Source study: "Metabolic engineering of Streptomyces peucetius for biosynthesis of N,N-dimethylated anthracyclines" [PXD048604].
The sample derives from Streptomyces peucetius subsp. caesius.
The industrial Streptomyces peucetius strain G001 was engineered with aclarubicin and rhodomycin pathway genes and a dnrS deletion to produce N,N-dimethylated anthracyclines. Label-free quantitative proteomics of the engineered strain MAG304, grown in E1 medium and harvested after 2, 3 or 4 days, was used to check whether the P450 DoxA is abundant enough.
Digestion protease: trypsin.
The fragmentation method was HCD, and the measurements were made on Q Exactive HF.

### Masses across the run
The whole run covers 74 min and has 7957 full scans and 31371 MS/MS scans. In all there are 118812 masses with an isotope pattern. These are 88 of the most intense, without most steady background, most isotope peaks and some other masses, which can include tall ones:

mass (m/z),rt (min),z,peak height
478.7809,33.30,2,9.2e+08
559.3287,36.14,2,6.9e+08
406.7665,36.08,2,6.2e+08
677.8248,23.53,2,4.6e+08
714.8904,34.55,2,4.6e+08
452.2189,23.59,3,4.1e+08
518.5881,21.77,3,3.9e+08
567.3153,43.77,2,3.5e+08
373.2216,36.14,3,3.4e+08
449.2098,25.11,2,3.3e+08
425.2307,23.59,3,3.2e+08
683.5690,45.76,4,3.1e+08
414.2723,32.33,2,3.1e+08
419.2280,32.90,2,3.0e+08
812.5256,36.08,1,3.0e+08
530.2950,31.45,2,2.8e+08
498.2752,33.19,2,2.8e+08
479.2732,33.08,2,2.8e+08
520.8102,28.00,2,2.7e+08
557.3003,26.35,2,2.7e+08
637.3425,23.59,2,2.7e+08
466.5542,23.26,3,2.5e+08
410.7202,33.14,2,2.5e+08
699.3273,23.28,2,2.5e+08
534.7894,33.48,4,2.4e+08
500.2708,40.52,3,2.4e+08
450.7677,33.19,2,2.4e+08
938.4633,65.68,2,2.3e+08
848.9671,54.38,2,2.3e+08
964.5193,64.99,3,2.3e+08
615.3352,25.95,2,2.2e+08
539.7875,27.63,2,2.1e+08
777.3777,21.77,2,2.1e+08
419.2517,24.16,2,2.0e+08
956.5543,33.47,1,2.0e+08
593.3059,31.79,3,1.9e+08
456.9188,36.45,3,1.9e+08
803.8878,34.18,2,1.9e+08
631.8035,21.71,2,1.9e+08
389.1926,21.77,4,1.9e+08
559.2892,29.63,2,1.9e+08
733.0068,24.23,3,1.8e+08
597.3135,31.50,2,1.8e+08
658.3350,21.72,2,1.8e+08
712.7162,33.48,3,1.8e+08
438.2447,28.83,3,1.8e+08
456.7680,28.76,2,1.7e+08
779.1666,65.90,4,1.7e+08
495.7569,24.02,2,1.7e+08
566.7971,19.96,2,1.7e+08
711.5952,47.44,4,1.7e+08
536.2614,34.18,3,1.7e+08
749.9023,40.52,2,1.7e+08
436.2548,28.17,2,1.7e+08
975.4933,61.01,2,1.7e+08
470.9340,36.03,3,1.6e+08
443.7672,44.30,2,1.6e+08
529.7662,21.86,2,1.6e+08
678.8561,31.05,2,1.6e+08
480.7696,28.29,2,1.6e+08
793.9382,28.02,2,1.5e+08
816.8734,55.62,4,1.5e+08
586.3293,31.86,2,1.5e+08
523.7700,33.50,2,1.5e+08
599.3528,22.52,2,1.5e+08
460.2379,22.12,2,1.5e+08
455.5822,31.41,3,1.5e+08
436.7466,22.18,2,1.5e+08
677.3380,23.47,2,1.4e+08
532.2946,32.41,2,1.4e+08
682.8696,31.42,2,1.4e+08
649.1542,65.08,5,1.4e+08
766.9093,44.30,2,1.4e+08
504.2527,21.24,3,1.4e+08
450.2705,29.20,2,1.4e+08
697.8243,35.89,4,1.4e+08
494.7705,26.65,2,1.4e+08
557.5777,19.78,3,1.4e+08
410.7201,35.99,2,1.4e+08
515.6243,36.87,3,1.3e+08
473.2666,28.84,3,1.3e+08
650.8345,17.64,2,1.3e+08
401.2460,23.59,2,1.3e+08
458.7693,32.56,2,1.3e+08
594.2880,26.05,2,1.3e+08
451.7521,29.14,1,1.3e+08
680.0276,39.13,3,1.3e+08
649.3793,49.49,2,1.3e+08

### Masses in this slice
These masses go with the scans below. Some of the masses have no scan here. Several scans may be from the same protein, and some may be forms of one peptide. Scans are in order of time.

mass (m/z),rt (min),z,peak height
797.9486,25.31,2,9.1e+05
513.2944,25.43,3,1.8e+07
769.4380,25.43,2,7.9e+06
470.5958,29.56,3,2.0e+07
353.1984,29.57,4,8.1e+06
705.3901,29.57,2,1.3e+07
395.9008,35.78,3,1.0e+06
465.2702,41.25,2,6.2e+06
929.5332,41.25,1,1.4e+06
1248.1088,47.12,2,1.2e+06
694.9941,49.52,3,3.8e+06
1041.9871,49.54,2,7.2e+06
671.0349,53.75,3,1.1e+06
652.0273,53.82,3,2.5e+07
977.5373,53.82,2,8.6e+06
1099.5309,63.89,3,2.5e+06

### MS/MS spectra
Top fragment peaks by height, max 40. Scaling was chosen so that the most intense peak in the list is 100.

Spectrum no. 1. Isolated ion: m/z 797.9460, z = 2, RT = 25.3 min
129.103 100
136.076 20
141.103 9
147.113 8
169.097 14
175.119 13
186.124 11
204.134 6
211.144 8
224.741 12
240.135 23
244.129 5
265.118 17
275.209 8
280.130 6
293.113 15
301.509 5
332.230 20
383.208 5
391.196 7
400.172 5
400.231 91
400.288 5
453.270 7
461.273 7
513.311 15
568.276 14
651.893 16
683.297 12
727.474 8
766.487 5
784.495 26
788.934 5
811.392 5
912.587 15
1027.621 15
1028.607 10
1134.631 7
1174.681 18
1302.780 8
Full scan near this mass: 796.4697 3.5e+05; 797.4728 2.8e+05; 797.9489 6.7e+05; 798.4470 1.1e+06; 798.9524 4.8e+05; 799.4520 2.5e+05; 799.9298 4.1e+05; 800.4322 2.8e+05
Peaks accounted for:
mz,ion
147.11,y1 +K
332.23,y2 +K[Carbamidomethyl]
461.27,y3 +E
784.50,y6 +PLI
912.59,y7 +K
1027.62,y8 +D
1174.68,y9 +F
1302.78,y10 +K
651.89,y10(2+)
293.11,b2 +YE
568.28,b4 +KF
683.30,b5 +D
811.39,b6 +K
1134.63,b9 +PLI
129.10,y1-H2O
766.49,y6-H2O
265.12,a2
788.93,p-H2O(2+)
391.20,int(KFD)
453.27,int(PLIE)
136.08,Imm-Y
What it could be:
1) YEKFDKPLIEK[Carbamidomethyl]K (favoured, 65%)
2) YEKFDKPLIE[Carbamidomethyl]KK (outside chance, 10%)
Protein: Substrate-binding domain-containing protein (OGH68_29060, A0ABY6IDM4), if the peptide is right

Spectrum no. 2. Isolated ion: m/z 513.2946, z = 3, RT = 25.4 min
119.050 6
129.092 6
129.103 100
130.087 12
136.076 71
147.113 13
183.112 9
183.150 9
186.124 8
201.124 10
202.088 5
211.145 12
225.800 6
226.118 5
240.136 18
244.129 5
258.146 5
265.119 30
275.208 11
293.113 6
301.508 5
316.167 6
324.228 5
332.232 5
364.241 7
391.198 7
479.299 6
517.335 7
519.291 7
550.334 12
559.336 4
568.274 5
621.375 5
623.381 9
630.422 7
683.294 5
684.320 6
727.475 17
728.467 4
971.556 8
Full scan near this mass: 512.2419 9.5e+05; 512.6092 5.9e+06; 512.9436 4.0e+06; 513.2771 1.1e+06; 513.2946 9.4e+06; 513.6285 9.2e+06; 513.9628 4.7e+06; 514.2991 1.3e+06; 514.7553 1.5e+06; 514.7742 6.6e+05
Peaks accounted for:
mz,ion
147.11,y1 +K
275.21,y2 +K
517.34,y4 +IE
630.42,y5 +L
727.48,y6 +P
364.24,y6(2+)
559.34,y9(2+) +FDK
623.38,y10(2+) +K
293.11,b2 +YE
568.27,b4 +KF
683.29,b5 +D
129.10,y1-H2O
130.09,y1-NH3
550.33,y9-H2O(2+)
265.12,a2
183.15,int(PL-CO)
211.15,int(PL)
240.14,int(EK-H2O)
244.13,int(DK)
258.15,int(EK)
324.23,int(PLI)
391.20,int(KFD)
519.29,int(KFDK)
136.08,Imm-Y
What it could be:
1) YEKFDKPLIEKK (secure, 99%)
Protein: Substrate-binding domain-containing protein (OGH68_29060, A0ABY6IDM4)

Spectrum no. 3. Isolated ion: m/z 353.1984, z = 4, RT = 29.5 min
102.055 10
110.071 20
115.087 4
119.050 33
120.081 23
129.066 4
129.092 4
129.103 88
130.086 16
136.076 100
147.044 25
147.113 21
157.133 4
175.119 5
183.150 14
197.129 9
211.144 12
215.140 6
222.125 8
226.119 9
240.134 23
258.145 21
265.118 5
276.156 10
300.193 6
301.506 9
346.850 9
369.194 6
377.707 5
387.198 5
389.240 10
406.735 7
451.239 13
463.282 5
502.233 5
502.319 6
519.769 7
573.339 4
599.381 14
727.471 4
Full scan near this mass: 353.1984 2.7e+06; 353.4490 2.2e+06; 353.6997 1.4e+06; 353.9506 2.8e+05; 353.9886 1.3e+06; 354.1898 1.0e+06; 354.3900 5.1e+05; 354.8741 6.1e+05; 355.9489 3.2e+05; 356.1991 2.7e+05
Against scan 2, this peptide measures about 128.10 Da lighter. The peaks in common include scan 2's y1. Moved by the same mass, divided by the ion's charge: scan 2's y4 to 389.24 (y3 here), y5 to 502.32 (y4 here), y6 to 599.38 (y5 here), y6(2+) to 300.19 (y5(2+) here).
Peaks accounted for:
mz,ion
147.11,y1 +K
276.16,y2 +E
389.24,y3 +I
502.32,y4 +L
599.38,y5 +P
300.19,y5(2+)
727.47,y6 +K
129.10,y1-H2O
130.09,y1-NH3
258.15,y2-H2O
265.12,a2
183.15,int(PL-CO)
211.14,int(PL)
102.06,Imm-E
120.08,Imm-F
136.08,Imm-Y
What it could be:
1) YEKFDKPLIEK (secure, 99%)
Protein: Substrate-binding domain-containing protein (OGH68_29060, A0ABY6IDM4)

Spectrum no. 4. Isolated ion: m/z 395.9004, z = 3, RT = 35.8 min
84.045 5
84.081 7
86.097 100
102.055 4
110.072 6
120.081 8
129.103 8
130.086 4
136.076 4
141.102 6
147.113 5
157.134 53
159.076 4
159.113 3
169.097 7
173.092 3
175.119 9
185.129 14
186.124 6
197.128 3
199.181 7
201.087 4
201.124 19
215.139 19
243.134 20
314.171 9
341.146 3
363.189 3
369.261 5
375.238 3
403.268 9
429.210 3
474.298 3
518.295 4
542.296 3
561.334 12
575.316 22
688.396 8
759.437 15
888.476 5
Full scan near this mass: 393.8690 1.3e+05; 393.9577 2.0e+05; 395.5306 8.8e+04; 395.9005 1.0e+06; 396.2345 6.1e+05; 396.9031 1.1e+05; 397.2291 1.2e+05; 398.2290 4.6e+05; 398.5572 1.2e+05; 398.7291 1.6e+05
Peaks accounted for:
mz,ion
147.11,y1 +K
403.27,y3 +K[Carbamidomethyl]A
518.30,y4 +D
575.32,y5 +G
688.40,y6 +L
759.44,y7 +A
888.48,y8 +E
185.13,b2 +AL
129.10,y1-H2O
130.09,y1-NH3
201.12,y2-NH3
157.13,a2
173.09,int(EA-CO)
201.09,int(EA)
215.14,int(LE-CO)
243.13,int(LE)
314.17,int(LEA)
429.21,int(GDK[Carbamidomethyl]A)
84.05,Imm-E-H2O
84.08,Imm-K-NH3
86.10,Imm-L/I
102.06,Imm-E
What it could be:
1) ALLEALGDK[Carbamidomethyl]AK (favoured, 75%)
Protein: Substrate-binding domain-containing protein (OGH68_29060, A0ABY6IDM4), if the peptide is right

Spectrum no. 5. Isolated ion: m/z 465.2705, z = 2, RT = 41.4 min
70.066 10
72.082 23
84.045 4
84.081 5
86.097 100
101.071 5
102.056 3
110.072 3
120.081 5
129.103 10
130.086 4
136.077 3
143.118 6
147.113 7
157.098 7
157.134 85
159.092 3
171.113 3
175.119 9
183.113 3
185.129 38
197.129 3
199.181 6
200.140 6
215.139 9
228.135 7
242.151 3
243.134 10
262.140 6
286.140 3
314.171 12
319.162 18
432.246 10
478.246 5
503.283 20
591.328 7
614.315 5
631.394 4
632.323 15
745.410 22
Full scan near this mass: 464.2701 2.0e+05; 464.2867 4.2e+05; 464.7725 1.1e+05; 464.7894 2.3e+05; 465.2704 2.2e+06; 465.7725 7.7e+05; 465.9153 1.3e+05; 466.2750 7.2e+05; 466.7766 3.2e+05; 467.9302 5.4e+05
Peaks accounted for:
mz,ion
147.11,y1 +K
262.14,y2 +D
319.16,y3 +G
432.25,y4 +L
503.28,y5 +A
632.32,y6 +E
745.41,y7 +L
185.13,b2 +AL
129.10,y1-H2O
130.09,y1-NH3
614.32,y6-H2O
157.13,a2
143.12,int(LG-CO)
171.11,int(LG)
215.14,int(LE-CO)
242.15,int(ALG)
243.13,int(LE)
286.14,int(LGD)
314.17,int(LEA)
84.05,Imm-E-H2O
84.08,Imm-K-NH3
86.10,Imm-L/I
102.06,Imm-E
What it could be:
1) ALLEALGDK (secure, 99%)
Protein: Substrate-binding domain-containing protein (OGH68_29060, A0ABY6IDM4)

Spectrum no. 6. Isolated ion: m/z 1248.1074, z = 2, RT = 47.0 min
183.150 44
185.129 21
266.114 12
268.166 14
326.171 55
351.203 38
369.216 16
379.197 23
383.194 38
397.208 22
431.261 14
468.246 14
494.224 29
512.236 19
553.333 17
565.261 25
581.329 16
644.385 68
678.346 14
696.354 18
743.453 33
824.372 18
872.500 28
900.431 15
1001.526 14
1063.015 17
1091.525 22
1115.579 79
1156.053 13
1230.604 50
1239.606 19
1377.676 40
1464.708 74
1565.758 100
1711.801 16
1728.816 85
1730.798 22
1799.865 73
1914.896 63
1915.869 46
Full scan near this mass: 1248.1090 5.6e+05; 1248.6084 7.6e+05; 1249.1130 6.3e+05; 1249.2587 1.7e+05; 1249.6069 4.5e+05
Peaks accounted for:
mz,ion
431.26,y4
644.39,y6 +GR
743.45,y7 +V
872.50,y8 +E
1115.58,y10 +NE
1230.60,y11 +D
1377.68,y12 +F
1464.71,y13 +S
1565.76,y14 +T
1728.82,y15 +Y
1799.87,y16 +A
900.43,y16(2+)
1914.90,y17 +D
1063.02,y19(2+) +PI
1091.53,y20(2+) +G
1156.05,y21(2+) +E
185.13,b2 +LA
468.25,b5 +EGP
581.33,b6 +I
696.35,b7 +D
1711.80,y15-NH3
678.35,b7-H2O
553.33,a6
1239.61,p-NH3(2+)
268.17,int(GPI)
326.17,int(PID)
383.19,int(GPID)
397.21,int(EGPI)
What it could be:
1) LAEGPIDAYTSFDNEEVGRVQGK (secure, 99%)
Protein: Substrate-binding domain-containing protein (OGH68_29060, A0ABY6IDM4)

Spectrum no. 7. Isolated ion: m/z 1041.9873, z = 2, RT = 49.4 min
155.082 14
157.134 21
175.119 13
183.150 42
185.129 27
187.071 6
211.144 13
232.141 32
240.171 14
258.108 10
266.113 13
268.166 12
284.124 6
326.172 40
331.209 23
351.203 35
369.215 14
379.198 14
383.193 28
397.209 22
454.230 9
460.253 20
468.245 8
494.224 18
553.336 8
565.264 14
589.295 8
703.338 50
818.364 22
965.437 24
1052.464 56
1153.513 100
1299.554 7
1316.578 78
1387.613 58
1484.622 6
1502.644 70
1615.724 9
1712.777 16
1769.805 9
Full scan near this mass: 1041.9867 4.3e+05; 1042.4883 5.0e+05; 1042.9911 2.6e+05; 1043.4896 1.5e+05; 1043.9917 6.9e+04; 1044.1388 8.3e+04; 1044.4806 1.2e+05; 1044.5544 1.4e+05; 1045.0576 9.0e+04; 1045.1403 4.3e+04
Against scan 6, this peptide measures about 412.24 Da lighter. The peaks in common include that scan's b2 and b5. Shifted by that mass: that scan's y6 to 232.14 (y2 here), y7 to 331.21 (y3 here), y8 to 460.25 (y4 here), y10 to 703.34 (y6 here), y11 to 818.36 (y7 here).
Peaks accounted for:
mz,ion
175.12,y1 +R
232.14,y2 +G
331.21,y3 +V
460.25,y4 +E
589.30,y5 +E
703.34,y6 +N
818.36,y7 +D
965.44,y8 +F
1052.46,y9 +S
1153.51,y10 +T
1316.58,y11 +Y
1387.61,y12 +A
1502.64,y13 +D
1615.72,y14 +I
1712.78,y15 +P
1769.81,y16 +G
185.13,b2 +LA
468.25,b5 +EGP
1299.55,y11-NH3
1484.62,y13-H2O
157.13,a2
155.08,int(GP)
183.15,int(PI-CO)
187.07,int(EG)
211.14,int(PI)
258.11,int(AEG)
266.11,int(EGP-H2O)
268.17,int(GPI)
284.12,int(EGP)
326.17,int(PID)
383.19,int(GPID)
397.21,int(EGPI)
What it could be:
1) LAEGPIDAYTSFDNEEVGR (secure, 99%)
Protein: Substrate-binding domain-containing protein (OGH68_29060, A0ABY6IDM4)

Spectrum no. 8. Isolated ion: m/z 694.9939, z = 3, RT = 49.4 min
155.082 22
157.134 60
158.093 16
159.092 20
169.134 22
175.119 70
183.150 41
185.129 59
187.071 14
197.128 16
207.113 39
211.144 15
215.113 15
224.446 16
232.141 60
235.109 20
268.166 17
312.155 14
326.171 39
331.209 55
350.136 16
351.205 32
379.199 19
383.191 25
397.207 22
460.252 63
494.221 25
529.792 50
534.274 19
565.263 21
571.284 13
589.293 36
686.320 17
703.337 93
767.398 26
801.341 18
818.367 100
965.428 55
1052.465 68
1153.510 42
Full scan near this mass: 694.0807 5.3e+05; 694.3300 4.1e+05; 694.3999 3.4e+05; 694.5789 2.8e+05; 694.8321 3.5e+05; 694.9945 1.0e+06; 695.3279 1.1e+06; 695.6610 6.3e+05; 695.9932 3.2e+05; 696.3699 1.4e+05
Same neutral mass as scan 7, at another charge and at about the same time. Shared peaks include scan 7's y3, y4, y5, y6, y7, y8, y9 and y10.
Peaks accounted for:
mz,ion
175.12,y1 +R
232.14,y2 +G
331.21,y3 +V
460.25,y4 +E
589.29,y5 +E
703.34,y6 +N
818.37,y7 +D
965.43,y8 +F
1052.47,y9 +S
1153.51,y10 +T
185.13,b2 +LA
767.40,b8
158.09,y1-NH3
215.11,y2-NH3
571.28,y5-H2O
801.34,y7-NH3
157.13,a2
155.08,int(GP)
183.15,int(PI-CO)
187.07,int(EG)
207.11,int(AY-CO)
211.14,int(PI)
235.11,int(AY)
268.17,int(GPI)
326.17,int(PID)
350.14,int(DAY)
383.19,int(GPID)
397.21,int(EGPI)
What it could be:
1) LAEGPIDAYTSFDNEEVGR (secure, 99%)
Protein: Substrate-binding domain-containing protein (OGH68_29060, A0ABY6IDM4)

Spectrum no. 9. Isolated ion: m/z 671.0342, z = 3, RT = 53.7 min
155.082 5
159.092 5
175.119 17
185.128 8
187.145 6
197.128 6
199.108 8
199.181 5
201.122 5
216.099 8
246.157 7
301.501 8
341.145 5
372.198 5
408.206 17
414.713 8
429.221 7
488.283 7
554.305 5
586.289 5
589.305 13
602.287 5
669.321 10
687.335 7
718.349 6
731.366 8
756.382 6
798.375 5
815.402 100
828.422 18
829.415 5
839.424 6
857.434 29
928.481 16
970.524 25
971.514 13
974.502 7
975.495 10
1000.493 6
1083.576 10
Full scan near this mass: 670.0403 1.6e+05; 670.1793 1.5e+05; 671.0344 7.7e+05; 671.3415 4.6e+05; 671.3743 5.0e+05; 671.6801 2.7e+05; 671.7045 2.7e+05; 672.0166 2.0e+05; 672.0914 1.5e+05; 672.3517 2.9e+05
Peaks accounted for:
mz,ion
175.12,y1 +R
246.16,y2 +A
589.31,y5 +NQT
718.35,y6 +E
815.40,y7 +P
408.21,y7(2+)
928.48,y8 +L
586.29,b5
687.34,b6 +T
857.43,b8 +IG
429.22,b8(2+)
970.52,b9 +L
798.38,y7-NH3
341.15,b3-NH3
669.32,b6-H2O
839.42,b8-H2O
What it could be:
1) [Carbamidomethyl]-KGDDITIGLLLPENQTAR (favoured, 65%)
2) K[Carbamidomethyl]GDDITIGLLLPENQTAR (outside chance, 10%)
Protein: Substrate-binding domain-containing protein (OGH68_29060, A0ABY6IDM4), if the peptide is right

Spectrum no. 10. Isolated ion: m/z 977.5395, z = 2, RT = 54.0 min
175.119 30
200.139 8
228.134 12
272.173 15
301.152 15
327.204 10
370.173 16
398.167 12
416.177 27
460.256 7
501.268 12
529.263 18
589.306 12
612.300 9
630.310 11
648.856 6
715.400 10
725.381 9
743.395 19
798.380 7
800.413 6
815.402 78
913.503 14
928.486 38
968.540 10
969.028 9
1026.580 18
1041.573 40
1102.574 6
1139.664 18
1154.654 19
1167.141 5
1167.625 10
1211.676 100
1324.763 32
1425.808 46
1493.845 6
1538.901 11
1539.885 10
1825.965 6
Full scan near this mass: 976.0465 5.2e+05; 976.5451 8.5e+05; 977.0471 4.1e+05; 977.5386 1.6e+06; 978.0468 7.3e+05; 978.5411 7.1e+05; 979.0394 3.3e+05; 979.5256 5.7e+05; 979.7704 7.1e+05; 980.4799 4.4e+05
Peaks accounted for:
mz,ion
175.12,y1 +R
589.31,y5
815.40,y7 +PE
928.49,y8 +L
1041.57,y9 +L
1154.65,y10 +L
1211.68,y11 +G
1324.76,y12 +I
1425.81,y13 +T
1538.90,y14 +I
1825.97,y17 +GDD
301.15,b3 +KGD
416.18,b4 +D
529.26,b5 +I
630.31,b6 +T
743.40,b7 +I
800.41,b8 +G
913.50,b9 +L
1026.58,b10 +L
1139.66,b11 +L
798.38,y7-NH3
398.17,b4-H2O
612.30,b6-H2O
725.38,b7-H2O
501.27,a5
715.40,a7
968.54,p-H2O(2+)
969.03,p-NH3(2+)
What it could be:
1) KGDDITIGLLLPENQTAR (secure, 99%)
Protein: Substrate-binding domain-containing protein (OGH68_29060, A0ABY6IDM4)

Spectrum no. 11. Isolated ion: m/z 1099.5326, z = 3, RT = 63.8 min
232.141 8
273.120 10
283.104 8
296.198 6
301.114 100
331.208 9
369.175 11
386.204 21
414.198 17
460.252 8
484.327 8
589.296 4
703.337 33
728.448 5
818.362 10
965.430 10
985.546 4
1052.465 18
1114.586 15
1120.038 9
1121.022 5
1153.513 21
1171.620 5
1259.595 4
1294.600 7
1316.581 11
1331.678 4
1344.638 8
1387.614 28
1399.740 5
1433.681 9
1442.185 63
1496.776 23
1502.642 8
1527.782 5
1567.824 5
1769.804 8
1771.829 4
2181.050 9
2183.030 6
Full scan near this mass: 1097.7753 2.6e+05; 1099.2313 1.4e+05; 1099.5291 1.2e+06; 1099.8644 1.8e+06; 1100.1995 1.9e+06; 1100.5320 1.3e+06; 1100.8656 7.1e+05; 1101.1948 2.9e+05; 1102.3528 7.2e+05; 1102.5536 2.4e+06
Compared with scan 7, this peptide measures about 1213.62 Da heavier. Shared peaks include scan 7's y7, y8, y9, y10, y11, y12, y13 and y16.
Peaks accounted for:
mz,ion
232.14,y2 +GR
331.21,y3 +V
460.25,y4 +E
589.30,y5 +E
703.34,y6 +N
818.36,y7 +D
965.43,y8 +F
1052.47,y9 +S
1153.51,y10 +T
1316.58,y11 +Y
1387.61,y12 +A
1502.64,y13 +D
1769.80,y16 +GPI
1120.04,y20(2+)
1294.60,y23(2+) +AYD
1442.19,y26(2+) +PVV
301.11,b3 +[Carbamidomethyl]-DAG
414.20,b4 +I
1527.78,b14
1433.68,y26-NH3(2+)
283.10,b3-H2O
273.12,a3
386.20,a4
296.20,int(PVV)
What it could be:
1) [Carbamidomethyl]-DAGIPVVAYDRLAEGPIDAYTSFDNEEVGR (favoured, 70%)
Protein: Substrate-binding domain-containing protein (OGH68_29060, A0ABY6IDM4), if the peptide is right

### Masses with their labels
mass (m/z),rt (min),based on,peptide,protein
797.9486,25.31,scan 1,YEKFDKPLIEK[Carbamidomethyl]K (uncertain),"Substrate-binding domain-containing protein (A0ABY6IDM4), if the peptide is right"
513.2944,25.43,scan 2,YEKFDKPLIEKK,Substrate-binding domain-containing protein (A0ABY6IDM4)
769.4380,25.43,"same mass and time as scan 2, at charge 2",YEKFDKPLIEKK,Substrate-binding domain-containing protein (A0ABY6IDM4)
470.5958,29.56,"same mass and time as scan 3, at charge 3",YEKFDKPLIEK,Substrate-binding domain-containing protein (A0ABY6IDM4)
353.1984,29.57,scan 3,YEKFDKPLIEK,Substrate-binding domain-containing protein (A0ABY6IDM4)
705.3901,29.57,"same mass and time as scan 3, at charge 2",YEKFDKPLIEK,Substrate-binding domain-containing protein (A0ABY6IDM4)
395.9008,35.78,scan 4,ALLEALGDK[Carbamidomethyl]AK (uncertain),"Substrate-binding domain-containing protein (A0ABY6IDM4), if the peptide is right"
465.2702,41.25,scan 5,ALLEALGDK,Substrate-binding domain-containing protein (A0ABY6IDM4)
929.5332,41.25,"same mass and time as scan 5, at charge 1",ALLEALGDK,Substrate-binding domain-containing protein (A0ABY6IDM4)
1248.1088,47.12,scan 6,LAEGPIDAYTSFDNEEVGRVQGK,Substrate-binding domain-containing protein (A0ABY6IDM4)
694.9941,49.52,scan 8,LAEGPIDAYTSFDNEEVGR,Substrate-binding domain-containing protein (A0ABY6IDM4)
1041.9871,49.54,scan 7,LAEGPIDAYTSFDNEEVGR,Substrate-binding domain-containing protein (A0ABY6IDM4)
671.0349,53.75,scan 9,[Carbamidomethyl]-KGDDITIGLLLPENQTAR (uncertain),"Substrate-binding domain-containing protein (A0ABY6IDM4), if the peptide is right"
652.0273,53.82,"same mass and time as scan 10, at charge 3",KGDDITIGLLLPENQTAR,Substrate-binding domain-containing protein (A0ABY6IDM4)
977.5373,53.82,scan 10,KGDDITIGLLLPENQTAR,Substrate-binding domain-containing protein (A0ABY6IDM4)
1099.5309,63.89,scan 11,[Carbamidomethyl]-DAGIPVVAYDRLAEGPIDAYTSFDNEEVGR (uncertain),"Substrate-binding domain-containing protein (A0ABY6IDM4), if the peptide is right"

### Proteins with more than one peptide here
- Scans 2, 3, 5, 6, 7, 8 and 10: 6 peptides of Substrate-binding domain-containing protein (OGH68_29060, A0ABY6IDM4). These scans cover residues 41-70 and 138-169 of its 370 residues. Scans 1, 4, 9 and 11 may belong here too.